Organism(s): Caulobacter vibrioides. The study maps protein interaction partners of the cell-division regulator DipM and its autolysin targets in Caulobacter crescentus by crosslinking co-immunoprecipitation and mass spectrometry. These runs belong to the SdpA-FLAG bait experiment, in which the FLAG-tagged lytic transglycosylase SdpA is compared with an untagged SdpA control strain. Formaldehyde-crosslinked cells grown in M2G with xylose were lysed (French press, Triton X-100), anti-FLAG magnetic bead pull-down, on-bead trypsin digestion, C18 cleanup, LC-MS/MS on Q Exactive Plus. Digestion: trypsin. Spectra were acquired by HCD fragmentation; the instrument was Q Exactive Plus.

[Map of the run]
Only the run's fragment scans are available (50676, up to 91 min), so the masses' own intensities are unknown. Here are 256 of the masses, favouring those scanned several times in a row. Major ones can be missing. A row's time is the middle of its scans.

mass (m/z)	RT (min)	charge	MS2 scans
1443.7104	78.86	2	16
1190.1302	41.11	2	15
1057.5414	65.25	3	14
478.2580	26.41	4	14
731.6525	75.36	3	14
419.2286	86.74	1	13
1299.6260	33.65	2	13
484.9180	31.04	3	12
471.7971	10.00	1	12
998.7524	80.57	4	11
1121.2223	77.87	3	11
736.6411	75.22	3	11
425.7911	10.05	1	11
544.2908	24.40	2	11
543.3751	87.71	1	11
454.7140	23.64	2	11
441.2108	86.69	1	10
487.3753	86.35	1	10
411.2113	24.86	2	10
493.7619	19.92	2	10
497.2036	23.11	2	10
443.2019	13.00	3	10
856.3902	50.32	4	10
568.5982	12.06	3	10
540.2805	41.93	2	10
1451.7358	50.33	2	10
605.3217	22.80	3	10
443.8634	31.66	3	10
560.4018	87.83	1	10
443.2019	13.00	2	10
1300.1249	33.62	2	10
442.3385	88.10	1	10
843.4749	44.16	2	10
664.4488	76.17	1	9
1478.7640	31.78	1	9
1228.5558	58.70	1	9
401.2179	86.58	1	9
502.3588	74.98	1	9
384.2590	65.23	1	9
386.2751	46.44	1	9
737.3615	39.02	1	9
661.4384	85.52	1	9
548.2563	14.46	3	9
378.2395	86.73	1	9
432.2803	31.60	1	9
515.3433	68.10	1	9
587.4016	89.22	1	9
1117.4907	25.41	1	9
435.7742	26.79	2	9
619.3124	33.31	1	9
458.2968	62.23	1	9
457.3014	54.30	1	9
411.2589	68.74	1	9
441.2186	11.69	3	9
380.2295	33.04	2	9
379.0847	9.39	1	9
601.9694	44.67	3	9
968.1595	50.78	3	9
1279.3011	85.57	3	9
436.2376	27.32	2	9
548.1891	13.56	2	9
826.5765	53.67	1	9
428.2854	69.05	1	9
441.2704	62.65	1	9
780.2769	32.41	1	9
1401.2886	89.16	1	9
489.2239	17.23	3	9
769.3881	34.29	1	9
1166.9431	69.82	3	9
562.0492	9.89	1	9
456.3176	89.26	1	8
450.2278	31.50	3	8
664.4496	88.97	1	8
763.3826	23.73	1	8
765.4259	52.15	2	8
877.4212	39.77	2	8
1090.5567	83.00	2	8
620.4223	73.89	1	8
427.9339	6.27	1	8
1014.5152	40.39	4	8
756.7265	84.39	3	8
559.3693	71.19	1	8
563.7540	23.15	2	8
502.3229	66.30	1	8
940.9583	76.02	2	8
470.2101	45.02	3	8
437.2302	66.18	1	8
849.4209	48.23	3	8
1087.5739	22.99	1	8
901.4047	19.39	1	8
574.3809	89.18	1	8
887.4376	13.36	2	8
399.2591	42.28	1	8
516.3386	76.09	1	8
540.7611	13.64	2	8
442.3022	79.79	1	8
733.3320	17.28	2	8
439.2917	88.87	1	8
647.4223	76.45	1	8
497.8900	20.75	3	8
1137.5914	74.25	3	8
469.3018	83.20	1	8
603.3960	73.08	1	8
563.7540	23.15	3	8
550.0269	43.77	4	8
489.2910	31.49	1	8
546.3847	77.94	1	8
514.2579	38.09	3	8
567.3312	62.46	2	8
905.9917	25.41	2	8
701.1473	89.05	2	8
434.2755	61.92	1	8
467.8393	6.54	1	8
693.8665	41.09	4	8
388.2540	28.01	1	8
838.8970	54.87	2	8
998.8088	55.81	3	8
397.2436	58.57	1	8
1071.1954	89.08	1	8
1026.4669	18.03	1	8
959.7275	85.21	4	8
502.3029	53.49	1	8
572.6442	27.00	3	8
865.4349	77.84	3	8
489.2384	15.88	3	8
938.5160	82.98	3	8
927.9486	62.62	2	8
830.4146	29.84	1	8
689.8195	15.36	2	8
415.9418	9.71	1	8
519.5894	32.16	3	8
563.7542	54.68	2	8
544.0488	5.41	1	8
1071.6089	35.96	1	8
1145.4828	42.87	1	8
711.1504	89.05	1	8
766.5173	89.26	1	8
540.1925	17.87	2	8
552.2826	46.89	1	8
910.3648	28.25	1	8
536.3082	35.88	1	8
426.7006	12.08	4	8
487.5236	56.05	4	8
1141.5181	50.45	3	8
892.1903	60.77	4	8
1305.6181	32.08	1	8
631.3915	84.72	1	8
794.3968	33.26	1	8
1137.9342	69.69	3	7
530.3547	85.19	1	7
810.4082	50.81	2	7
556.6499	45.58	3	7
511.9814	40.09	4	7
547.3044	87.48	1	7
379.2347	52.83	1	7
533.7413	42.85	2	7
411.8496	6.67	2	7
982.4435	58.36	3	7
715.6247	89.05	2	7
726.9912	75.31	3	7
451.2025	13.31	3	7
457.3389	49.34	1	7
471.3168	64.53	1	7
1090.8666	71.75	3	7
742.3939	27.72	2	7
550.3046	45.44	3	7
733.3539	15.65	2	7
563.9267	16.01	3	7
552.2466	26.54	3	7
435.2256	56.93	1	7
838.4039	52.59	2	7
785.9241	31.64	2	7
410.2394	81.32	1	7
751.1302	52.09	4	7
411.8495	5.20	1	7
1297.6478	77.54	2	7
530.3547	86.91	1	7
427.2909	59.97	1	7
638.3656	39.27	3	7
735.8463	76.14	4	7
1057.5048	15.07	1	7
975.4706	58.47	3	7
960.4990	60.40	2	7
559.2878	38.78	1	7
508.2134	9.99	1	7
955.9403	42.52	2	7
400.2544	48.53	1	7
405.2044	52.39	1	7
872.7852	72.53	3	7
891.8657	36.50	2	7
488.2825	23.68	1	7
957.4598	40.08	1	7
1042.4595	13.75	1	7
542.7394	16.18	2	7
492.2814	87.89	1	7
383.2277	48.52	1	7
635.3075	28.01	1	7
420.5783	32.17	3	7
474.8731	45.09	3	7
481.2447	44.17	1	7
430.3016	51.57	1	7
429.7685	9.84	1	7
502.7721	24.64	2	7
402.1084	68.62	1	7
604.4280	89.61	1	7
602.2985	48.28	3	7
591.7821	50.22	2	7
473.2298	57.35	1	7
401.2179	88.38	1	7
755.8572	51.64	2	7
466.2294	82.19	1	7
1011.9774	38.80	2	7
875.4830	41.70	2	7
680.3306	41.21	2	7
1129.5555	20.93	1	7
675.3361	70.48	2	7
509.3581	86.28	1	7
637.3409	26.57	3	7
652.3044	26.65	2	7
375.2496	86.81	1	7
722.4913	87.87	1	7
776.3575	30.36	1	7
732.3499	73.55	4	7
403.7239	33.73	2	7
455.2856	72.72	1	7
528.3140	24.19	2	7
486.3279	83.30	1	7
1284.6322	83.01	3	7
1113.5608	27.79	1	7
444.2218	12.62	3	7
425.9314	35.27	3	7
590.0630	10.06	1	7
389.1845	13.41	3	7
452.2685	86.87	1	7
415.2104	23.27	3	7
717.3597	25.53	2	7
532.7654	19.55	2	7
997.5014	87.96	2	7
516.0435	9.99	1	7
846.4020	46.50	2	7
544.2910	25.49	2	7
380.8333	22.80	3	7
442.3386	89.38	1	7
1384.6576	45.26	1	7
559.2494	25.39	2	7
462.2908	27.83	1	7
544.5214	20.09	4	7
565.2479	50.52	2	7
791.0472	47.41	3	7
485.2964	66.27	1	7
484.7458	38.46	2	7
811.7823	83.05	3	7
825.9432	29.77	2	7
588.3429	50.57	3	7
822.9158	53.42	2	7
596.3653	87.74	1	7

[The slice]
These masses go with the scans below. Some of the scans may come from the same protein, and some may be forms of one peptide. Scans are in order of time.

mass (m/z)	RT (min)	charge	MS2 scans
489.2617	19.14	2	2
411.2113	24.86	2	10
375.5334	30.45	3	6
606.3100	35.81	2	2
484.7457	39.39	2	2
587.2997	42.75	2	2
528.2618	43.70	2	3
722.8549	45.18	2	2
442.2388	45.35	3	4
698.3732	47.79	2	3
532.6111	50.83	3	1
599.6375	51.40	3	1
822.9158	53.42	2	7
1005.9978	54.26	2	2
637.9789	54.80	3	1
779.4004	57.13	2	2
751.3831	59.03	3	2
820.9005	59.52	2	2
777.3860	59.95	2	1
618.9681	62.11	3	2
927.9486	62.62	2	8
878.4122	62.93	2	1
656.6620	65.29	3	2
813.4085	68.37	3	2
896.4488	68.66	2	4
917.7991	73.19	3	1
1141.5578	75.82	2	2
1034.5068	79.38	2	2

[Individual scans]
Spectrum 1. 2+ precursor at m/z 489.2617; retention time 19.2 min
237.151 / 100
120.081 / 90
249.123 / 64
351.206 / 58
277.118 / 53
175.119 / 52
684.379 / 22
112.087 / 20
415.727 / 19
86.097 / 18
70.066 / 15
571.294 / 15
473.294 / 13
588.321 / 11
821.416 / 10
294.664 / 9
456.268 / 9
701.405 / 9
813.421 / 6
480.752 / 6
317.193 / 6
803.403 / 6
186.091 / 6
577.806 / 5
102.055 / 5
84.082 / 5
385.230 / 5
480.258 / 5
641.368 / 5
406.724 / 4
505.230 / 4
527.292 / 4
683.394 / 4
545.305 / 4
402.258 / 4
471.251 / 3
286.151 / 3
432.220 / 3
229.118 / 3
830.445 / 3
Top hit: FELDAARR
Confidence in the match: secure
Assignments: y_1 175.119 | y_3 402.258 | y_4 473.294 | y_4^2 237.151 | y_5 588.321 | y_5^2 294.664 | y_6 701.405 | y_6^2 351.206 | y_7 830.445 | y_7^2 415.727 | b_2 277.118 | b_4 505.230 | b_7 803.403 | y_3-17 385.230 | y_4-17 456.268 | y_5-17 571.294 | y_5-17^2 286.151 | y_6-18 683.394 | y_6-17 684.379 | y_7-17 813.421 | y_7-18^2 406.724 | a_2 249.123 | parent-18^2 480.258 | parent-17^2 480.752 | LD internal 229.118 | imm. L/I 86.097 | imm. E 102.055 | imm. R-17 112.087 | imm. F 120.081

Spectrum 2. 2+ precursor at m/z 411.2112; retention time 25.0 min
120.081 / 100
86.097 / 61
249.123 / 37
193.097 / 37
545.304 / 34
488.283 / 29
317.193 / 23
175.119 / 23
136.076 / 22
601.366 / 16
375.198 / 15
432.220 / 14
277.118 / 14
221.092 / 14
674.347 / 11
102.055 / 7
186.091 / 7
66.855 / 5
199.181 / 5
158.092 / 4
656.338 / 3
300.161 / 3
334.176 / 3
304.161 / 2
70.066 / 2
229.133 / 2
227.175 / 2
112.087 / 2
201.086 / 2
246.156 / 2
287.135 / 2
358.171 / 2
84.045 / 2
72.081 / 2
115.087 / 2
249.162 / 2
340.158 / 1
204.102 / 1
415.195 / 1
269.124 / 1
Compared with scan 1, this peptide measures about 156.10 Da lighter. The peaks in common include scan 1's b_2 and y_1. Shifted by that mass: scan 1's y_3 to 246.156 (y_2 here), y_4 to 317.193 (y_3 here), y_5 to 432.220 (y_4 here), y_6 to 545.304 (y_5 here), y_7 to 674.347 (y_6 here).
Top hit: FELDAAR
Confidence in the match: secure
Assignments: y_1 175.119 | y_2 246.156 | y_3 317.193 | y_4 432.220 | y_5 545.304 | y_6 674.347 | b_2 277.118 | y_1-17 158.092 | y_2-17 229.133 | y_4-17 415.195 | y_6-18 656.338 | a_2 249.123 | imm. E-18 84.045 | imm. L/I 86.097 | imm. E 102.055 | imm. R-17 112.087 | imm. F 120.081

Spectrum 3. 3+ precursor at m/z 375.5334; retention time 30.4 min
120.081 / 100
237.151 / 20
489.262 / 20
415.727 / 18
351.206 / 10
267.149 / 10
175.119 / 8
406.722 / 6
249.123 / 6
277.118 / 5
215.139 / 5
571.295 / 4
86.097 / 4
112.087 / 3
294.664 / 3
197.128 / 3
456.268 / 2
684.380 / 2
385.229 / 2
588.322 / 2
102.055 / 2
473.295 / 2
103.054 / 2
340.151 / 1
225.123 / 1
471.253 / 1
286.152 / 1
Against scan 1, this peptide measures about 147.07 Da heavier. Shared peaks include scan 1's y_1, y_4, y_4^2, y_5, y_5^2, y_6^2 and y_7^2.
Top hit: FFELDAARR
Confidence in the match: secure
Assignments: y_1 175.119 | y_4 473.295 | y_4^2 237.151 | y_5 588.322 | y_5^2 294.664 | y_6^2 351.206 | y_7^2 415.727 | y_8^2 489.262 | y_3-17 385.229 | y_4-17 456.268 | y_5-17 571.295 | y_5-17^2 286.152 | y_6-17 684.380 | y_7-18^2 406.722 | a_2 267.149 | FE-28 internal 249.123 | FE internal 277.118 | imm. L/I 86.097 | imm. E 102.055 | imm. R-17 112.087 | imm. F 120.081

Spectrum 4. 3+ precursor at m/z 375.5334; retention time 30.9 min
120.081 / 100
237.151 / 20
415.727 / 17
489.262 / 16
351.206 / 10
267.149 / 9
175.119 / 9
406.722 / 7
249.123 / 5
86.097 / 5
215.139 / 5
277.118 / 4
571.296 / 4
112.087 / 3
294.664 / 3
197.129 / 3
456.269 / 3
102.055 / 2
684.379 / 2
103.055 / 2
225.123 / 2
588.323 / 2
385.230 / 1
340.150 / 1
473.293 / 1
The same precursor as scan 3. Shared peaks include scan 3's y_1, y_4, y_4^2, y_5, y_5^2, y_6^2, y_7^2 and y_8^2.
Top hit: FFELDAARR
Confidence in the match: secure
Assignments: y_1 175.119 | y_4 473.293 | y_4^2 237.151 | y_5 588.323 | y_5^2 294.664 | y_6^2 351.206 | y_7^2 415.727 | y_8^2 489.262 | y_3-17 385.230 | y_4-17 456.269 | y_5-17 571.296 | y_6-17 684.379 | y_7-18^2 406.722 | a_2 267.149 | FE-28 internal 249.123 | FE internal 277.118 | imm. L/I 86.097 | imm. E 102.055 | imm. R-17 112.087 | imm. F 120.081

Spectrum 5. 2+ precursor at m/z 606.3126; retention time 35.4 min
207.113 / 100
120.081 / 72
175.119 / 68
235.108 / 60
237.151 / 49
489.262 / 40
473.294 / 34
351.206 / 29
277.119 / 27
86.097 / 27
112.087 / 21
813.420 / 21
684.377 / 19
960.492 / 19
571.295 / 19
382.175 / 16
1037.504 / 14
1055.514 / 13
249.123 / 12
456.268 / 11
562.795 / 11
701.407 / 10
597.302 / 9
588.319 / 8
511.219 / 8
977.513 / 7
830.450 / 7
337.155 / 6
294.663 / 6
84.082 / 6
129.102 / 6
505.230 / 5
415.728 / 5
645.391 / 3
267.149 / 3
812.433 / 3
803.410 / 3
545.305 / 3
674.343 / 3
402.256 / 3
Compared with scan 3, the neutral mass is about 87.03 Da heavier. The peaks in common include that scan's y_1, y_4, y_5, y_5^2, y_6^2, y_7^2 and y_8^2.
Top hit: SFFELDAARR
Confidence in the match: secure
Assignments: y_1 175.119 | y_3 402.256 | y_4 473.294 | y_5 588.319 | y_5^2 294.663 | y_6 701.407 | y_6^2 351.206 | y_7 830.450 | y_7^2 415.728 | y_8 977.513 | y_8^2 489.262 | y_9^2 562.795 | b_2 235.108 | b_3 382.175 | b_4 511.219 | b_9 1037.504 | y_4-17 456.268 | y_5-17 571.295 | y_6-17 684.377 | y_7-18 812.433 | y_7-17 813.420 | y_8-17 960.492 | a_2 207.113 | parent-18^2 597.302 | FE-28 internal 249.123 | FE internal 277.119 | FELD internal 505.230 | imm. L/I 86.097 | imm. R-17 112.087 | imm. F 120.081

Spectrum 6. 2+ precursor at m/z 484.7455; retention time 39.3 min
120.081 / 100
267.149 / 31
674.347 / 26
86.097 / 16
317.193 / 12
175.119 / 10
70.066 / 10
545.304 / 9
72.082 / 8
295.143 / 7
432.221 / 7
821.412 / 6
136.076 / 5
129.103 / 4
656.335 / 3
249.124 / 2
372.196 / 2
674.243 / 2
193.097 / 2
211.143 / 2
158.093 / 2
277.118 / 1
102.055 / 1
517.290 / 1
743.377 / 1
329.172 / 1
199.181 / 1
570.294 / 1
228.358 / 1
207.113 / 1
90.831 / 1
Relative to scan 2, this peptide measures about 147.07 Da heavier. The peaks in common include scan 2's y_1, y_3, y_4, y_5 and y_6.
Top hit: FFELDAAR
Confidence in the match: secure
Assignments: y_1 175.119 | y_3 317.193 | y_4 432.221 | y_5 545.304 | y_6 674.347 | y_7 821.412 | b_2 295.143 | y_1-17 158.093 | y_6-18 656.335 | a_2 267.149 | FE-28 internal 249.124 | FE internal 277.118 | imm. L/I 86.097 | imm. E 102.055 | imm. F 120.081

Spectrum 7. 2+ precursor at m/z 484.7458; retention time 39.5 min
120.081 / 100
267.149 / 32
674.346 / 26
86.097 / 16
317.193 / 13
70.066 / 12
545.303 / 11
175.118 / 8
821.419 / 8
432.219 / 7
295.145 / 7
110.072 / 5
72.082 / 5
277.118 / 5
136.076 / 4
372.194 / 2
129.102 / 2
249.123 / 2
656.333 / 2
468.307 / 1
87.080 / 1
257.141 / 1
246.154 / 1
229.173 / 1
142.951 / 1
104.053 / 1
Same precursor as scan 6 and at about the same time. Shared peaks include scan 6's b_2, y_1, y_3, y_4, y_5, y_6 and y_7.
Top hit: FFELDAAR
Confidence in the match: secure
Assignments: y_1 175.118 | y_2 246.154 | y_3 317.193 | y_4 432.219 | y_5 545.303 | y_6 674.346 | y_7 821.419 | b_2 295.145 | y_6-18 656.333 | a_2 267.149 | FE-28 internal 249.123 | FE internal 277.118 | imm. L/I 86.097 | imm. F 120.081

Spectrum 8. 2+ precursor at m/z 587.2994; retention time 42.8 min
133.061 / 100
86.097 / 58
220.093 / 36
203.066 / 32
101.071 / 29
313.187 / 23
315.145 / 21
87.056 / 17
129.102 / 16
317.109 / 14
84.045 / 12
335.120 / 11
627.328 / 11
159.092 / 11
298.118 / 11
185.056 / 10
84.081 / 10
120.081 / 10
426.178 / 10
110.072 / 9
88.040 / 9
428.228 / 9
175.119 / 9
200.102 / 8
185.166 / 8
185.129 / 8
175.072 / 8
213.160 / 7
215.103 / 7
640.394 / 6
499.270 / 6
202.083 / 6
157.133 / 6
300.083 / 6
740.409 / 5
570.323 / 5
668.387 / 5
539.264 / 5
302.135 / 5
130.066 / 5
Top hit: IAQWQLVDSN
Confidence in the match: secure
Assignments: y_1 133.061 | y_2 220.093 | y_3 335.120 | b_2 185.129 | b_3 313.187 | b_4 499.270 | b_5 627.328 | b_6 740.409 | y_2-18 202.083 | y_2-17 203.066 | y_3-18 317.109 | a_2 157.133 | LV-28 internal 185.166 | AQ internal 200.102 | LV internal 213.160 | VD internal 215.103 | VDS internal 302.135 | QW internal 315.145 | WQL internal 428.228 | imm. Q-17 84.045 | imm. L/I 86.097 | imm. N 87.056 | imm. D 88.040 | imm. Q 101.071 | imm. W 159.092

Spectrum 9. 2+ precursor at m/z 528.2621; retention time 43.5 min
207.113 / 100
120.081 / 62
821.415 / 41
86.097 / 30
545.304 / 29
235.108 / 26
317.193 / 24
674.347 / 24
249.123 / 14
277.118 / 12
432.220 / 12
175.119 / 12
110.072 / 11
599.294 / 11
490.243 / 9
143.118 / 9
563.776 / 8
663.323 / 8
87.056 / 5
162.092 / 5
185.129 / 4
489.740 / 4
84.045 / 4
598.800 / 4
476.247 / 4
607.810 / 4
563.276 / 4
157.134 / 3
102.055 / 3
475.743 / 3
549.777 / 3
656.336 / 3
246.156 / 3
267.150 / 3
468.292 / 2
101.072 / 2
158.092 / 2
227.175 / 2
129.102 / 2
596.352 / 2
Compared with scan 7, this peptide measures about 87.03 Da heavier. Recurring here: that scan's y_1, y_2, y_3, y_4, y_5, y_6 and y_7.
Top hit: SFFELDAAR
Confidence in the match: secure
Assignments: y_1 175.119 | y_2 246.156 | y_3 317.193 | y_4 432.220 | y_5 545.304 | y_6 674.347 | y_7 821.415 | b_2 235.108 | y_1-17 158.092 | y_6-18 656.336 | y_8-18^2 475.743 | a_2 207.113 | FE-28 internal 249.123 | FE internal 277.118 | imm. E-18 84.045 | imm. L/I 86.097 | imm. E 102.055 | imm. F 120.081

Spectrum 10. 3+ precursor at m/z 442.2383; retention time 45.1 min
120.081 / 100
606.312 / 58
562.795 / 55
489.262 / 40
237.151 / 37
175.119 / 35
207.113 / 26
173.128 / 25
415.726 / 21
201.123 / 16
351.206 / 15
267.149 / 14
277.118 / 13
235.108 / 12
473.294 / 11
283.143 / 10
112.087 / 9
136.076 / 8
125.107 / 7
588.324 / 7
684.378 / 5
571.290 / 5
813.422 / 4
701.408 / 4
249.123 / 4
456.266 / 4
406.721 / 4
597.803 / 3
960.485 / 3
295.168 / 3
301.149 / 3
Relative to scan 5, the neutral mass is about 113.08 Da heavier. The peaks in common include that scan's y_1, y_4, y_5, y_6, y_6^2, y_7^2, y_8^2 and y_9^2.
Top hit: LSFFELDAARR
Confidence in the match: secure
Assignments: y_1 175.119 | y_4 473.294 | y_4^2 237.151 | y_5 588.324 | y_6 701.408 | y_6^2 351.206 | y_7^2 415.726 | y_8^2 489.262 | y_9^2 562.795 | y_10^2 606.312 | b_2 201.123 | y_4-17 456.266 | y_5-17 571.290 | y_6-17 684.378 | y_7-17 813.422 | y_7-18^2 406.721 | y_8-17 960.485 | y_10-17^2 597.803 | a_2 173.128 | SF-28 internal 207.113 | SF internal 235.108 | FE-28 internal 249.123 | FE internal 277.118 | imm. R-17 112.087 | imm. F 120.081

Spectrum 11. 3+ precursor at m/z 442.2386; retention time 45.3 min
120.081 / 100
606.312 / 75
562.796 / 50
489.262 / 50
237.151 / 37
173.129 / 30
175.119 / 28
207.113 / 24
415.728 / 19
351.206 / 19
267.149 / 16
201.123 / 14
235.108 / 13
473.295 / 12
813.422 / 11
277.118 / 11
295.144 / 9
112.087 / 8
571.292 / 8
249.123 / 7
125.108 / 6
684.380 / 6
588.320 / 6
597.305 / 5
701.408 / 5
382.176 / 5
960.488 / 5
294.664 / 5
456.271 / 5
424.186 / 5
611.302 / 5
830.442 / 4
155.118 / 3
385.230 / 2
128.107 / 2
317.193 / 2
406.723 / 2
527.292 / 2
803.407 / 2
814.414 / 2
Same precursor as scan 10 and at about the same time. Recurring here: that scan's y_4^2, y_5, y_6, y_6^2, y_7^2, y_8^2, y_9^2 and y_10^2.
Top hit: LSFFELDAARR
Confidence in the match: secure
Assignments: y_1 175.119 | y_4 473.295 | y_4^2 237.151 | y_5 588.320 | y_5^2 294.664 | y_6 701.408 | y_6^2 351.206 | y_7 830.442 | y_7^2 415.728 | y_8^2 489.262 | y_9^2 562.796 | y_10^2 606.312 | b_2 201.123 | y_3-17 385.230 | y_4-17 456.271 | y_5-17 571.292 | y_6-17 684.380 | y_7-17 813.422 | y_7-18^2 406.723 | y_8-17 960.488 | y_10-18^2 597.305 | a_2 173.129 | SF-28 internal 207.113 | SF internal 235.108 | FE-28 internal 249.123 | FF-28 internal 267.149 | FE internal 277.118 | FF internal 295.144 | SFF internal 382.176 | FFE internal 424.186 | imm. R-17 112.087 | imm. F 120.081

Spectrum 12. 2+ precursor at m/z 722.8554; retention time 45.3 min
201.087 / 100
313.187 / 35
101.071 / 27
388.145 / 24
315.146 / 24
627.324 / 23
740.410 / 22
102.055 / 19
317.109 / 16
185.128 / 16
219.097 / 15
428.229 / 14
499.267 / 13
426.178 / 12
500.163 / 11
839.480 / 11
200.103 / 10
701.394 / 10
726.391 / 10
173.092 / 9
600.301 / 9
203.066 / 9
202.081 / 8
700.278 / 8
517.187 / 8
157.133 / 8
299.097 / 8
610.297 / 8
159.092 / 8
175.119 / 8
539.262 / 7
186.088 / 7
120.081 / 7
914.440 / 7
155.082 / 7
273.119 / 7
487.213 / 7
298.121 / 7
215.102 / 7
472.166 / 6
Relative to scan 8, this peptide measures about 271.11 Da heavier. Shared peaks include scan 8's b_2, b_3, b_4, b_5 and b_6.
Top hit: IAQWQLVDSNAEA
Confidence in the match: secure
Assignments: y_2 219.097 | b_2 185.128 | b_3 313.187 | b_4 499.267 | b_5 627.324 | b_6 740.410 | b_7 839.480 | y_2-18 201.087 | b_5-17 610.297 | a_2 157.133 | NA internal 186.088 | AQ internal 200.103 | SN internal 202.081 | DS internal 203.066 | VD internal 215.102 | SNA internal 273.119 | DSN-18 internal 299.097 | QW internal 315.146 | DSN internal 317.109 | DSNA internal 388.145 | WQL internal 428.229 | imm. Q 101.071 | imm. E 102.055 | imm. W 159.092

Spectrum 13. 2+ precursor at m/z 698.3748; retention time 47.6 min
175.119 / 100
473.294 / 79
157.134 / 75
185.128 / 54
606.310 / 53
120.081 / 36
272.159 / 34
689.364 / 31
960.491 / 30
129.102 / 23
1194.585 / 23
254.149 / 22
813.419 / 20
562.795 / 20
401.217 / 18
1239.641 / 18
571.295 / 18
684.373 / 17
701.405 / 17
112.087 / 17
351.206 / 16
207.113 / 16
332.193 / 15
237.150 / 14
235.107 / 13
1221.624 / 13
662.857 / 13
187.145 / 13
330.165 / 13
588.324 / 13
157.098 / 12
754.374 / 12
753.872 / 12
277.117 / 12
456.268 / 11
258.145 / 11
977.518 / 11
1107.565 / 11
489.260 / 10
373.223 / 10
Against scan 11, the neutral mass is about 71.04 Da heavier. Shared peaks include that scan's y_1, y_4, y_5, y_6, y_6^2, y_8^2, y_9^2 and y_10^2. Moved by the same mass: that scan's b_2 to 272.159 (b_3 here).
Top hit: ALSFFELDAARR
Confidence in the match: secure
Assignments: y_1 175.119 | y_4 473.294 | y_5 588.324 | y_6 701.405 | y_6^2 351.206 | y_8 977.518 | y_8^2 489.260 | y_9^2 562.795 | y_10^2 606.310 | y_11^2 662.857 | b_2 185.128 | b_3 272.159 | b_11 1221.624 | y_4-17 456.268 | y_5-17 571.295 | y_6-17 684.373 | y_7-17 813.419 | y_8-17 960.491 | y_9-17 1107.565 | y_10-17 1194.585 | b_3-18 254.149 | b_4-18 401.217 | a_2 157.134 | parent-18^2 689.364 | SF-28 internal 207.113 | SF internal 235.107 | FE internal 277.117 | imm. R-17 112.087 | imm. F 120.081

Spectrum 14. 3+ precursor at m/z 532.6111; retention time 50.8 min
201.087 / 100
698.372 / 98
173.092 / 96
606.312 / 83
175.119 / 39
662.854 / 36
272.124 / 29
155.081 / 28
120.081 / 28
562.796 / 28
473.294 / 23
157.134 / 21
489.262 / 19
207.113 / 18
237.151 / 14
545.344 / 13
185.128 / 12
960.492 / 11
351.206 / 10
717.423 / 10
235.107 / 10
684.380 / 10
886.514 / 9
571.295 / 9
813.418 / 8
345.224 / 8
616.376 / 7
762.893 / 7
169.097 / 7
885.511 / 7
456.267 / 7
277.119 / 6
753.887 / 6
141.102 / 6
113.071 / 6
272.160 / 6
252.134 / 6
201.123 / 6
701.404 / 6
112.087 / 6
Compared with scan 13, this peptide measures about 200.08 Da heavier. The peaks in common include scan 13's y_1, y_4, y_6, y_6^2, y_8^2, y_9^2, y_10^2 and y_11^2.
Top hit: AEALSFFELDAARR
Confidence in the match: secure
Assignments: y_1 175.119 | y_4 473.294 | y_4^2 237.151 | y_6 701.404 | y_6^2 351.206 | y_8^2 489.262 | y_9^2 562.796 | y_10^2 606.312 | y_11^2 662.854 | y_12^2 698.372 | y_13^2 762.893 | b_2 201.087 | b_3 272.124 | y_4-17 456.267 | y_5-17 571.295 | y_6-17 684.380 | y_7-17 813.418 | y_8-17 960.492 | y_13-18^2 753.887 | a_2 173.092 | AL-28 internal 157.134 | AL internal 185.128 | LS internal 201.123 | SF-28 internal 207.113 | SF internal 235.107 | ALS internal 272.160 | FE internal 277.119 | imm. R-17 112.087 | imm. F 120.081

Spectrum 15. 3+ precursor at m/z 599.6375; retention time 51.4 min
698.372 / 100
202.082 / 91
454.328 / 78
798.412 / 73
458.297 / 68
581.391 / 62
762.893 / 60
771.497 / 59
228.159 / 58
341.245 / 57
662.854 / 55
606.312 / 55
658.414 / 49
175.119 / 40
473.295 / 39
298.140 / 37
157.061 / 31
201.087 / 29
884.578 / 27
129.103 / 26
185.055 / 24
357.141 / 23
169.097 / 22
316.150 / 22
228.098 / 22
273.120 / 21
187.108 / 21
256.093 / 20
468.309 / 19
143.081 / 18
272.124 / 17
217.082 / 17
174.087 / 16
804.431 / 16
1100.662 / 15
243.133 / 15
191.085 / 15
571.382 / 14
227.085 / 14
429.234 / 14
Compared with scan 14, this peptide measures about 201.08 Da heavier. The peaks in common include scan 14's y_1, y_4, y_10^2, y_11^2, y_12^2 and y_13^2.
Top hit: SNAEALSFFELDAARR
Confidence in the match: probable
Assignments: y_1 175.119 | y_4 473.295 | y_10^2 606.312 | y_11^2 662.854 | y_12^2 698.372 | y_13^2 762.893 | y_14^2 798.412 | b_2 202.082 | b_3 273.120 | b_2-17 185.055 | b_3-17 256.093 | a_2 174.087 | AA internal 143.081 | AE internal 201.087 | EL internal 243.133 | AEA internal 272.124

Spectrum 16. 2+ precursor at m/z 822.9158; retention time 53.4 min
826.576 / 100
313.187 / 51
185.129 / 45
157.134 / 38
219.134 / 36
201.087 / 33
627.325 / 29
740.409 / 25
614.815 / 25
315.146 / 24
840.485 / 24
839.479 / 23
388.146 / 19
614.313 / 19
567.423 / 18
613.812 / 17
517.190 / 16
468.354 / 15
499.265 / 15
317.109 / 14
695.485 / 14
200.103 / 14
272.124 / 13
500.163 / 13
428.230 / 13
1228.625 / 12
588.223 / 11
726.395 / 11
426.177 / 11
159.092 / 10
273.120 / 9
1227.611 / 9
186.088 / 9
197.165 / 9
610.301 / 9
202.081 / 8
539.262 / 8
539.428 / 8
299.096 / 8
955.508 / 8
Relative to scan 12, this peptide measures about 200.12 Da heavier. The peaks in common include scan 12's b_2, b_3, b_4, b_5, b_6 and b_7.
Top hit: IAQWQLVDSNAEALS
Confidence in the match: secure
Assignments: y_2 219.134 | b_2 185.129 | b_3 313.187 | b_4 499.265 | b_5 627.325 | b_6 740.409 | b_7 839.479 | b_5-17 610.301 | a_2 157.134 | AEA internal 272.124 | SNA internal 273.120 | DSN-18 internal 299.096 | DSN internal 317.109 | DSNA internal 388.146 | WQL internal 428.230 | imm. W 159.092 | b_7 13C 840.485

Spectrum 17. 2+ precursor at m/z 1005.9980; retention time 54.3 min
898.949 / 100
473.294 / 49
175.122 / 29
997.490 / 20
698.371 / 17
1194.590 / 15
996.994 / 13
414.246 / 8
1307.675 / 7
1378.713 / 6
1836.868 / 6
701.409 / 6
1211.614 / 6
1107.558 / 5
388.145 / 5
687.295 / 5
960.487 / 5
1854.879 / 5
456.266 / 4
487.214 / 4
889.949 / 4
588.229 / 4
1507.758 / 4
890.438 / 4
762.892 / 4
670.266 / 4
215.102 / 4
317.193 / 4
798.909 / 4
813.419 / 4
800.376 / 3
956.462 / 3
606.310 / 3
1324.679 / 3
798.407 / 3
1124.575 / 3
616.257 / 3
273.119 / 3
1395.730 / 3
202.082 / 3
Compared with scan 15, this peptide measures about 214.09 Da heavier. Shared peaks include that scan's y_1, y_4, y_10^2, y_12^2, y_13^2 and y_14^2. Moved by the same mass: scan 15's b_3 to 487.214 (b_5 here).
Top hit: VDSNAEALSFFELDAARR
Confidence in the match: secure
Assignments: y_1 175.122 | y_4 473.294 | y_6 701.409 | y_9 1124.575 | y_10 1211.614 | y_10^2 606.310 | y_12 1395.730 | y_12^2 698.371 | y_13^2 762.892 | y_14^2 798.407 | y_16^2 898.949 | y_17^2 956.462 | b_2 215.102 | b_5 487.214 | b_6 616.257 | b_7 687.295 | b_8 800.376 | b_17 1836.868 | y_4-17 456.266 | y_7-17 813.419 | y_8-17 960.487 | y_9-17 1107.558 | y_10-17 1194.590 | y_11-17 1307.675 | y_12-17 1378.713 | y_13-17 1507.758 | y_16-18^2 889.949 | y_16-17^2 890.438 | b_7-17 670.266 | parent-18^2 996.994 | parent-17^2 997.490 | SN internal 202.082 | SNA internal 273.119 | DSNA internal 388.145 | y_14^2 13C 798.909

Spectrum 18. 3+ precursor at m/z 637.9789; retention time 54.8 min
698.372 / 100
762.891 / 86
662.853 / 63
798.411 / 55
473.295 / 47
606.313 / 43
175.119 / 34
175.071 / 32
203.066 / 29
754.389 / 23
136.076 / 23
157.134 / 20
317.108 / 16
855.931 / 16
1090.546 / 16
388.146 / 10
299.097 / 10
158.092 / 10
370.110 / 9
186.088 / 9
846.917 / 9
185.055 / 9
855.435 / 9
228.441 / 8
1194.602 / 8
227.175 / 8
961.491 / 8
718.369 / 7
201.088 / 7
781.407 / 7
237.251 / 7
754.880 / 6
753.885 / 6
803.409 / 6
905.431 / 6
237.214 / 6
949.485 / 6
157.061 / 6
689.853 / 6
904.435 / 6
Compared with scan 17, this peptide measures about 99.07 Da lighter. Shared peaks include that scan's y_1, y_4, y_10^2, y_12^2, y_13^2 and y_14^2. Shifted by that mass: that scan's b_5 to 388.146 (b_4 here).
Top hit: DSNAEALSFFELDAARR
Confidence in the match: secure
Assignments: y_1 175.119 | y_4 473.295 | y_10^2 606.313 | y_11^2 662.853 | y_12^2 698.372 | y_13^2 762.891 | y_14^2 798.411 | y_15^2 855.435 | b_2 203.066 | b_3 317.108 | b_4 388.146 | y_1-17 158.092 | y_12-17^2 689.853 | y_13-18^2 753.885 | y_15-17^2 846.917 | b_2-18 185.055 | b_3-18 299.097 | a_2 175.071 | NA internal 186.088 | AE internal 201.088 | y_15^2 13C 855.931

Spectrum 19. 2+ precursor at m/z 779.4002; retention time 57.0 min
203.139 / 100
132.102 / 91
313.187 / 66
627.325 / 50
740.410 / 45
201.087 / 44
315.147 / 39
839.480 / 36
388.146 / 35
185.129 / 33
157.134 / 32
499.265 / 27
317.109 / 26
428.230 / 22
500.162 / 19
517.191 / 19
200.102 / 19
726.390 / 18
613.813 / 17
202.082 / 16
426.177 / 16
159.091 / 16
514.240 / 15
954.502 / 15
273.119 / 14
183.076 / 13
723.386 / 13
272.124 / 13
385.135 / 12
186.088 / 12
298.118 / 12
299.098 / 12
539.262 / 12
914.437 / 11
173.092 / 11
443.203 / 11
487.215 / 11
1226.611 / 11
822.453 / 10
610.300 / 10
Against scan 16, the neutral mass is about 87.03 Da lighter. Shared peaks include scan 16's b_2, b_3, b_4, b_5, b_6 and b_7. Moved by the same mass: that scan's y_2 to 132.102 (y_1 here).
Top hit: IAQWQLVDSNAEAL
Confidence in the match: secure
Assignments: y_1 132.102 | y_2 203.139 | b_2 185.129 | b_3 313.187 | b_4 499.265 | b_5 627.325 | b_6 740.410 | b_7 839.480 | b_8 954.502 | b_11 1226.611 | b_5-17 610.300 | b_6-17 723.386 | b_7-17 822.453 | a_2 157.134 | AE-28 internal 173.092 | AE-18 internal 183.076 | NA internal 186.088 | AQ internal 200.102 | AE internal 201.087 | SN internal 202.082 | AEA internal 272.124 | SNA internal 273.119 | DSN-18 internal 299.098 | QW internal 315.147 | DSN internal 317.109 | DSNA internal 388.146 | WQL internal 428.230 | QWQ internal 443.203 | AQWQ internal 514.240 | imm. W 159.091

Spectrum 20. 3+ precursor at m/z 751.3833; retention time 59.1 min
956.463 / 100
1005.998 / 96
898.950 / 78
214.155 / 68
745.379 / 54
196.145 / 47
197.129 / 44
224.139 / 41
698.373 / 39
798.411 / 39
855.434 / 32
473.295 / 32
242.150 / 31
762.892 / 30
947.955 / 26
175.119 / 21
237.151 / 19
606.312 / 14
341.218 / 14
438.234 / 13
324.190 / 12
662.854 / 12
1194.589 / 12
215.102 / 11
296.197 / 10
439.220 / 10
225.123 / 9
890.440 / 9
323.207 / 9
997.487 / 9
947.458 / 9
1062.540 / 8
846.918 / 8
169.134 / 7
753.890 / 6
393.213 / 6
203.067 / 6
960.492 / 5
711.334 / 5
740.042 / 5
Relative to scan 17, the neutral mass is about 241.15 Da heavier. Recurring here: scan 17's y_1, y_4, y_10^2, y_12^2, y_13^2, y_14^2, y_16^2 and y_17^2.
Top hit: QLVDSNAEALSFFELDAARR
Confidence in the match: secure
Assignments: y_1 175.119 | y_4 473.295 | y_4^2 237.151 | y_10^2 606.312 | y_11^2 662.854 | y_12^2 698.373 | y_13^2 762.892 | y_14^2 798.411 | y_15^2 855.434 | y_16^2 898.950 | y_17^2 956.463 | y_18^2 1005.998 | y_19^2 1062.540 | b_2 242.150 | b_3 341.218 | y_8-17 960.492 | y_10-17 1194.589 | y_13-18^2 753.890 | y_15-17^2 846.918 | y_16-17^2 890.440 | y_17-18^2 947.458 | y_17-17^2 947.955 | y_18-17^2 997.487 | b_2-18 224.139 | b_2-17 225.123 | b_3-18 323.207 | b_3-17 324.190 | b_4-18 438.234 | b_4-17 439.220 | b_7-17 711.334 | a_2 214.155 | parent-18^3 745.379 | DS internal 203.067 | VD internal 215.102

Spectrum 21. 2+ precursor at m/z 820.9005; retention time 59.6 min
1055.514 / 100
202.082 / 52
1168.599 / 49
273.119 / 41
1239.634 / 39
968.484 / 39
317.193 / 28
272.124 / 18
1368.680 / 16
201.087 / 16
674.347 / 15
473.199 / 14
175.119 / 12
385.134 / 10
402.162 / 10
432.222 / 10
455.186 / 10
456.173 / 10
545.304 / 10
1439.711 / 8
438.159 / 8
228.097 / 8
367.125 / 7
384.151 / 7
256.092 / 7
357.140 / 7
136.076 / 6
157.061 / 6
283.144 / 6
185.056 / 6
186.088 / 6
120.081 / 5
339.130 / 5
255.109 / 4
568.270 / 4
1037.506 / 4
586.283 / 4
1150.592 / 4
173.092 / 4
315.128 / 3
Compared with scan 15, the neutral mass is about 156.10 Da lighter. Recurring here: that scan's b_2, b_3 and y_1. Shifted by that mass: that scan's y_4 to 317.193 (y_3 here).
Top hit: SNAEALSFFELDAAR
Confidence in the match: secure
Assignments: y_1 175.119 | y_3 317.193 | y_4 432.222 | y_5 545.304 | y_6 674.347 | y_8 968.484 | y_9 1055.514 | y_10 1168.599 | y_11 1239.634 | y_12 1368.680 | y_13 1439.711 | b_2 202.082 | b_3 273.119 | b_4 402.162 | b_5 473.199 | b_6 586.283 | y_9-18 1037.506 | y_10-18 1150.592 | b_2-17 185.056 | b_3-18 255.109 | b_3-17 256.092 | b_4-18 384.151 | b_4-17 385.134 | b_5-18 455.186 | b_5-17 456.173 | b_6-18 568.270 | AE-28 internal 173.092 | NA internal 186.088 | AE internal 201.087 | AEA internal 272.124 | NAE internal 315.128 | imm. F 120.081

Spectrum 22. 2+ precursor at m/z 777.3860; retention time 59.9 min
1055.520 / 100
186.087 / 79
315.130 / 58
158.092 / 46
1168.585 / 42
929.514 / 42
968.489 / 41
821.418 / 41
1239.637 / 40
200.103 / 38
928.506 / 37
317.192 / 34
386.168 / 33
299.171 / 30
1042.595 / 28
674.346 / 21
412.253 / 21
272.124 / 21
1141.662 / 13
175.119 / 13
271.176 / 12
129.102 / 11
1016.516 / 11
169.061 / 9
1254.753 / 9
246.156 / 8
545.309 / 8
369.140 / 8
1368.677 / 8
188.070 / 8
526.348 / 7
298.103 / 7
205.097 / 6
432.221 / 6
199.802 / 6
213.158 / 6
Relative to scan 21, the neutral mass is about 87.03 Da lighter. The peaks in common include that scan's y_3, y_4, y_5, y_6, y_8, y_9, y_11 and y_12. Moved by the same mass: scan 21's b_3 to 186.087 (b_2 here), b_4 to 315.130 (b_3 here), b_5 to 386.168 (b_4 here).
Top hit: NAEALSFFELDAAR
Confidence in the match: secure
Assignments: y_1 175.119 | y_2 246.156 | y_3 317.192 | y_4 432.221 | y_5 545.309 | y_6 674.346 | y_7 821.418 | y_8 968.489 | y_9 1055.520 | y_11 1239.637 | y_12 1368.677 | b_2 186.087 | b_3 315.130 | b_4 386.168 | b_2-17 169.061 | b_3-17 298.103 | b_4-17 369.140 | a_2 158.092 | AEA internal 272.124

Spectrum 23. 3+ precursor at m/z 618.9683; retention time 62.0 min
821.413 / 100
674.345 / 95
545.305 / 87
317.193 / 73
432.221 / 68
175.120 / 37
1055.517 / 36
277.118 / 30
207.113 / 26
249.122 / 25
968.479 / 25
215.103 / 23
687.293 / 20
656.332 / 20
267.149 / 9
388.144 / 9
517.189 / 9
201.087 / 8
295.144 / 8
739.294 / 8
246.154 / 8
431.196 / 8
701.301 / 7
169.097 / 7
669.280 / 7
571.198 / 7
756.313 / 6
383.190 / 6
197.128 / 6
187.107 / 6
Against scan 17, this peptide measures about 156.10 Da lighter. Shared peaks include scan 17's b_2, b_7 and y_1. Moved by the same mass: scan 17's y_4 to 317.193 (y_3 here), y_6 to 545.305 (y_5 here), y_9 to 968.479 (y_8 here), y_10 to 1055.517 (y_9 here).
Top hit: VDSNAEALSFFELDAAR
Confidence in the match: secure
Assignments: y_1 175.120 | y_2 246.154 | y_3 317.193 | y_4 432.221 | y_5 545.305 | y_6 674.345 | y_7 821.413 | y_8 968.479 | y_9 1055.517 | b_2 215.103 | b_7 687.293 | y_6-18 656.332 | b_7-18 669.280 | a_2 187.107 | AE internal 201.087 | FE-28 internal 249.122 | FF-28 internal 267.149 | FE internal 277.118 | FF internal 295.144 | DSNA internal 388.144

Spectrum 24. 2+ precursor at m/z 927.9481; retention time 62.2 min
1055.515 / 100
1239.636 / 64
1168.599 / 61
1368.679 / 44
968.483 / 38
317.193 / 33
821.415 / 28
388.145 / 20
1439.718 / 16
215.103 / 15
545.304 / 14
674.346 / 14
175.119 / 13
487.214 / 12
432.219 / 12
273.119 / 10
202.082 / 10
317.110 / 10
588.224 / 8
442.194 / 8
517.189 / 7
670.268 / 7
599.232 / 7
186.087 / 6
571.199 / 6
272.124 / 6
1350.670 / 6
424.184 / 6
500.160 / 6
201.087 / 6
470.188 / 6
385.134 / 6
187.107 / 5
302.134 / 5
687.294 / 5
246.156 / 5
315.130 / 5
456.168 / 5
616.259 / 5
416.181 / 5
The same neutral mass as scan 23, in a different charge state and at about the same time. Shared peaks include scan 23's y_2, y_3, y_4, y_5, y_6, y_7, y_8 and y_9.
Top hit: VDSNAEALSFFELDAAR
Confidence in the match: secure
Assignments: y_1 175.119 | y_2 246.156 | y_3 317.193 | y_4 432.219 | y_5 545.304 | y_6 674.346 | y_7 821.415 | y_8 968.483 | y_9 1055.515 | y_10 1168.599 | y_11 1239.636 | y_12 1368.679 | y_13 1439.718 | b_2 215.103 | b_3 302.134 | b_4 416.181 | b_5 487.214 | b_6 616.259 | b_7 687.294 | y_12-18 1350.670 | b_5-17 470.188 | b_6-17 599.232 | b_7-17 670.268 | a_2 187.107 | NA internal 186.087 | AE internal 201.087 | SN internal 202.082 | AEA internal 272.124 | SNA internal 273.119 | NAE internal 315.130 | DSN internal 317.110 | DSNA internal 388.145 | FFE internal 424.184

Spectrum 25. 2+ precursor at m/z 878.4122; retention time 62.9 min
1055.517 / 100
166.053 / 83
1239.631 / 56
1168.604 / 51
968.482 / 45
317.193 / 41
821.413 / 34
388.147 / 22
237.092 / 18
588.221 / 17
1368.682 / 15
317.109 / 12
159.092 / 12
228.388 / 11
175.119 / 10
Compared with scan 24, the neutral mass is about 99.07 Da lighter. Shared peaks include that scan's y_1, y_3, y_7, y_8, y_9, y_10, y_11 and y_12. Shifted by that mass: that scan's b_4 to 317.109 (b_3 here), b_5 to 388.147 (b_4 here), b_7 to 588.221 (b_6 here).
Top hit: DSNAEALSFFELDAAR
Confidence in the match: secure
Assignments: y_1 175.119 | y_3 317.193 | y_7 821.413 | y_8 968.482 | y_9 1055.517 | y_10 1168.604 | y_11 1239.631 | y_12 1368.682 | b_3 317.109 | b_4 388.147 | b_6 588.221

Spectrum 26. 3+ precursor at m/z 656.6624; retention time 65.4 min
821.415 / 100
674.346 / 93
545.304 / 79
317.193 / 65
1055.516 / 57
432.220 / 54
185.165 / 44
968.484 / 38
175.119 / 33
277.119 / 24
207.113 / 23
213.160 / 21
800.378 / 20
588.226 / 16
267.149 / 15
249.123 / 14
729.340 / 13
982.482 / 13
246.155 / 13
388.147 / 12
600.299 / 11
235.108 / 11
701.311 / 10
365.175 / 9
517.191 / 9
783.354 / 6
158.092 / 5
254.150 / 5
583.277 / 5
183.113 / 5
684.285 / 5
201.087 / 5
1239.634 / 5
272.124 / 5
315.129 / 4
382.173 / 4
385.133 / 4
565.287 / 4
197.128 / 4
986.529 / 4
Against scan 23, this peptide measures about 113.08 Da heavier. Recurring here: scan 23's y_2, y_3, y_4, y_5, y_6, y_7, y_8 and y_9. Shifted by that mass: scan 23's b_7 to 800.378 (b_8 here).
Top hit: LVDSNAEALSFFELDAAR
Confidence in the match: secure
Assignments: y_1 175.119 | y_2 246.155 | y_3 317.193 | y_4 432.220 | y_5 545.304 | y_6 674.346 | y_7 821.415 | y_8 968.484 | y_9 1055.516 | y_11 1239.634 | b_2 213.160 | b_6 600.299 | b_7 729.340 | b_8 800.378 | y_1-17 158.092 | b_6-17 583.277 | b_8-17 783.354 | b_10-18 982.482 | a_2 185.165 | AE internal 201.087 | SF-28 internal 207.113 | SF internal 235.108 | FE-28 internal 249.123 | AEA internal 272.124 | FE internal 277.119 | NAE internal 315.129 | SFF internal 382.173 | DSNA internal 388.147

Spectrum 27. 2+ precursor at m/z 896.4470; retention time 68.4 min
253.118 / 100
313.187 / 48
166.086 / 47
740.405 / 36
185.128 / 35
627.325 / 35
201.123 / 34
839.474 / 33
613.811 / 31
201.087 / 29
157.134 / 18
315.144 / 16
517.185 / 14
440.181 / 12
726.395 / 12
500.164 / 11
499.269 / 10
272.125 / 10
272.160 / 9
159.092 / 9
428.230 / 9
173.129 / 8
Compared with scan 16, this peptide measures about 147.06 Da heavier. Recurring here: that scan's b_2, b_3, b_4, b_5, b_6 and b_7.
Top hit: IAQWQLVDSNAEALSF
Confidence in the match: secure
Assignments: y_1 166.086 | y_2 253.118 | b_2 185.128 | b_3 313.187 | b_4 499.269 | b_5 627.325 | b_6 740.405 | b_7 839.474 | a_2 157.134 | LS-28 internal 173.129 | AE internal 201.087 | LS internal 201.123 | AEA internal 272.125 | ALS internal 272.160 | QW internal 315.144 | WQL internal 428.230 | imm. W 159.092

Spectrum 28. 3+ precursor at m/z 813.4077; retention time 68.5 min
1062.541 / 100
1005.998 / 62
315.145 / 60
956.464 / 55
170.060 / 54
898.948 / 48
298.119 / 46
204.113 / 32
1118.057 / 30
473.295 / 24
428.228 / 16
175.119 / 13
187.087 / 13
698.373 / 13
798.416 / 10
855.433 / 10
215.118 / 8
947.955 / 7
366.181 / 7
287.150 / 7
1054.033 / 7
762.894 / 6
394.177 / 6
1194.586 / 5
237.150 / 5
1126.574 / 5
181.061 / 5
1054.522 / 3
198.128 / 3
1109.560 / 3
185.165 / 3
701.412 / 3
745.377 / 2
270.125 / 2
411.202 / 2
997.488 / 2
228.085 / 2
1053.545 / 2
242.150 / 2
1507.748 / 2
Compared with scan 20, the neutral mass is about 186.07 Da heavier. Shared peaks include scan 20's y_12^2, y_13^2, y_14^2, y_15^2, y_16^2, y_17^2, y_18^2 and y_19^2. Shifted by that mass: scan 20's b_2 to 428.228 (b_3 here).
Top hit: WQLVDSNAEALSFFELDAARR
Confidence in the match: secure
Assignments: y_1 175.119 | y_4 473.295 | y_4^2 237.150 | y_6 701.412 | y_12^2 698.373 | y_13^2 762.894 | y_14^2 798.416 | y_15^2 855.433 | y_16^2 898.948 | y_17^2 956.464 | y_18^2 1005.998 | y_19^2 1062.541 | y_20^2 1126.574 | b_2 315.145 | b_3 428.228 | y_10-17 1194.586 | y_13-17 1507.748 | y_17-17^2 947.955 | y_18-17^2 997.488 | y_19-17^2 1054.033 | y_20-17^2 1118.057 | b_2-17 298.119 | b_3-17 411.202 | a_2 287.150 | QL internal 242.150

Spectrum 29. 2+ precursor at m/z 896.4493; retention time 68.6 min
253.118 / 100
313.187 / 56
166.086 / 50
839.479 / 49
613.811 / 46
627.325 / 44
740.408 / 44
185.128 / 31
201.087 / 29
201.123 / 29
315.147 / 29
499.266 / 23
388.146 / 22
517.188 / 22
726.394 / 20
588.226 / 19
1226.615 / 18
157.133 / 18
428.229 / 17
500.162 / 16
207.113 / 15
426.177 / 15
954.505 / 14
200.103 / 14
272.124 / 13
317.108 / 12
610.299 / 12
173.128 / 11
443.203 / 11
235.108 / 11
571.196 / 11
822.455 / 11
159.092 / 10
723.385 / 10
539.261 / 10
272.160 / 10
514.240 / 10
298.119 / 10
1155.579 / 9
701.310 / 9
The same precursor as scan 27 and at about the same time. Recurring here: scan 27's b_2, b_3, b_4, b_5, b_6, b_7, y_1 and y_2.
Top hit: IAQWQLVDSNAEALSF
Confidence in the match: secure
Assignments: y_1 166.086 | y_2 253.118 | b_2 185.128 | b_3 313.187 | b_4 499.266 | b_5 627.325 | b_6 740.408 | b_7 839.479 | b_8 954.505 | b_10 1155.579 | b_11 1226.615 | y_2-18 235.108 | b_5-17 610.299 | b_6-17 723.385 | b_7-17 822.455 | a_2 157.133 | LS-28 internal 173.128 | AQ internal 200.103 | AE internal 201.087 | LS internal 201.123 | AEA internal 272.124 | ALS internal 272.160 | QW internal 315.147 | DSN internal 317.108 | DSNA internal 388.146 | WQL internal 428.229 | QWQ internal 443.203 | AQWQ internal 514.240 | imm. W 159.092

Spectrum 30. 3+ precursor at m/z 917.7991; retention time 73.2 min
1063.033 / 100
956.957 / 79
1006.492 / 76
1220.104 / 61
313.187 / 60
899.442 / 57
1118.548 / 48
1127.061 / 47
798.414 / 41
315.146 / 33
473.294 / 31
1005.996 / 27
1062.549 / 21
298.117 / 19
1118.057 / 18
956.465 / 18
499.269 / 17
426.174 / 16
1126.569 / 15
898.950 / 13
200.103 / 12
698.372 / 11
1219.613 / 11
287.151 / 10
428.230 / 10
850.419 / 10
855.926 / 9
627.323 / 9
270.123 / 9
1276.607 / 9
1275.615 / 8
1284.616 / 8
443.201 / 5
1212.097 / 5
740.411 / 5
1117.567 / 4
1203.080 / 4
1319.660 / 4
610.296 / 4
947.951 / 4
Against scan 28, this peptide measures about 313.17 Da heavier. The peaks in common include that scan's y_4, y_12^2 and y_14^2.
Top hit: IAQWQLVDSN[Deamidated]AEALSFFELDAARR
Confidence in the match: probable
Assignments: y_4 473.294 | y_12^2 698.372 | y_14^2 798.414 | y_15^2 855.926 | y_16^2 899.442 | y_17^2 956.957 | y_18^2 1006.492 | y_19^2 1063.033 | y_20^2 1127.061 | y_21^2 1220.104 | y_23^2 1319.660 | b_3 313.187 | b_4 499.269 | b_5 627.323 | b_6 740.411 | y_17-18^2 947.951 | y_20-18^2 1118.057 | y_20-17^2 1118.548 | y_22-17^2 1275.615 | b_5-17 610.296 | AQ internal 200.103 | QW-28 internal 287.151 | QW internal 315.146 | WQL internal 428.230 | QWQ internal 443.201

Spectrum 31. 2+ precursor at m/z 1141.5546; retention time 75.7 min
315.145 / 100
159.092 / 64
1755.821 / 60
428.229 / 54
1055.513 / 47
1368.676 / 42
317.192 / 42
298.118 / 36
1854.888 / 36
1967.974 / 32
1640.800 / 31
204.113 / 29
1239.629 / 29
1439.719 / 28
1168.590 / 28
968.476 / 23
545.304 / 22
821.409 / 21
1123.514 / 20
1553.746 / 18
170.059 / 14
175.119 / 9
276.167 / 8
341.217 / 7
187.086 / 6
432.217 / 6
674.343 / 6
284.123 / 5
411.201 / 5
Compared with scan 28, the neutral mass is about 156.11 Da lighter. The peaks in common include that scan's b_2, b_3 and y_1. Shifted by that mass: that scan's y_4 to 317.192 (y_3 here), y_6 to 545.304 (y_5 here).
Top hit: WQLVDSNAEALSFFELDAAR
Confidence in the match: secure
Assignments: y_1 175.119 | y_3 317.192 | y_4 432.217 | y_5 545.304 | y_6 674.343 | y_7 821.409 | y_8 968.476 | y_9 1055.513 | y_10 1168.590 | y_11 1239.629 | y_12 1368.676 | y_13 1439.719 | y_14 1553.746 | y_15 1640.800 | y_16 1755.821 | y_17 1854.888 | y_18 1967.974 | b_2 315.145 | b_3 428.229 | b_2-17 298.118 | b_3-17 411.201 | QLV internal 341.217 | imm. W 159.092

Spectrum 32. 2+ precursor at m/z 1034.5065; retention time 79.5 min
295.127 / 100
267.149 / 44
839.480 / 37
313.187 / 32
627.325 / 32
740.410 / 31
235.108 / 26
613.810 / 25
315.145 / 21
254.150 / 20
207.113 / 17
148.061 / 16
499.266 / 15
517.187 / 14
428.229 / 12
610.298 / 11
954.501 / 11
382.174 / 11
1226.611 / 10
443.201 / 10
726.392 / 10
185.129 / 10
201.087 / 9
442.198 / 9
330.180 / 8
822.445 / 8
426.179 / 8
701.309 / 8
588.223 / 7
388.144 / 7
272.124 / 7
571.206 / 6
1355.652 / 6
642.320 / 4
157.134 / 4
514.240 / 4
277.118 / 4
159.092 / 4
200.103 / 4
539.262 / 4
Relative to scan 29, this peptide measures about 276.11 Da heavier. Recurring here: that scan's b_2, b_3, b_4, b_5, b_6, b_7, b_8 and b_11. Moved by the same mass: that scan's y_1 to 442.198 (y_3 here).
Top hit: IAQWQLVDSNAEALSFFE
Confidence in the match: secure
Assignments: y_1 148.061 | y_2 295.127 | y_3 442.198 | y_5 642.320 | b_2 185.129 | b_3 313.187 | b_4 499.266 | b_5 627.325 | b_6 740.410 | b_7 839.480 | b_8 954.501 | b_11 1226.611 | b_12 1355.652 | y_2-18 277.118 | b_5-17 610.298 | b_7-17 822.445 | a_2 157.134 | AQ internal 200.103 | AE internal 201.087 | SF-28 internal 207.113 | SF internal 235.108 | AEA internal 272.124 | QW internal 315.145 | SFF internal 382.174 | DSNA internal 388.144 | WQL internal 428.229 | QWQ internal 443.201 | AQWQ internal 514.240 | imm. W 159.092

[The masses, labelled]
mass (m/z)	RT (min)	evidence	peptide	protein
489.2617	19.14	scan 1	FELDAARR	sdpA
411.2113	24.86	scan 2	FELDAAR	sdpA
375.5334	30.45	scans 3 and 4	FFELDAARR	sdpA
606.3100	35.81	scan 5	SFFELDAARR	sdpA
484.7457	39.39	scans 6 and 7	FFELDAAR	sdpA
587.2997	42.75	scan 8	IAQWQLVDSN	sdpA
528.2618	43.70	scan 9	SFFELDAAR	sdpA
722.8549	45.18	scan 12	IAQWQLVDSNAEA	sdpA
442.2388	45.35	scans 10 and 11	LSFFELDAARR	sdpA
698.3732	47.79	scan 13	ALSFFELDAARR	sdpA
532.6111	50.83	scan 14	AEALSFFELDAARR	sdpA
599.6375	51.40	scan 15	SNAEALSFFELDAARR	sdpA
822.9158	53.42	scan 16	IAQWQLVDSNAEALS	sdpA
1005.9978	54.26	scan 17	VDSNAEALSFFELDAARR	sdpA
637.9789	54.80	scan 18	DSNAEALSFFELDAARR	sdpA
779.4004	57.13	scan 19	IAQWQLVDSNAEAL	sdpA
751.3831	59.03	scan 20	QLVDSNAEALSFFELDAARR	sdpA
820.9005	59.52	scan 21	SNAEALSFFELDAAR	sdpA
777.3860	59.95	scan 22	NAEALSFFELDAAR	sdpA
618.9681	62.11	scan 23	VDSNAEALSFFELDAAR	sdpA
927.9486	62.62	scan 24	VDSNAEALSFFELDAAR	sdpA
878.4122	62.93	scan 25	DSNAEALSFFELDAAR	sdpA
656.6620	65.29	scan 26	LVDSNAEALSFFELDAAR	sdpA
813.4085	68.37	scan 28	WQLVDSNAEALSFFELDAARR	sdpA
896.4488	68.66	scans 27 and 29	IAQWQLVDSNAEALSF	sdpA
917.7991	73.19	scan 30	IAQWQLVDSN[Deamidated]AEALSFFELDAARR	sdpA
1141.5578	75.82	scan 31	WQLVDSNAEALSFFELDAAR	sdpA
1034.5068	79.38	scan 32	IAQWQLVDSNAEALSFFE	sdpA

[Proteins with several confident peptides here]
- Scans 1, 2, 3, 4, 5, 6, 7, 8, 9, 10, 11, 12, 13, 14, 15, 16, 17, 18, 19, 20, 21, 22, 23, 24, 25, 26, 27, 28, 29, 30, 31 and 32: 27 peptides of Soluble lytic murein transglycosylase SdpA (sdpA, A0A0H3C7P1). These scans cover residues 89-112 of its 699 residues.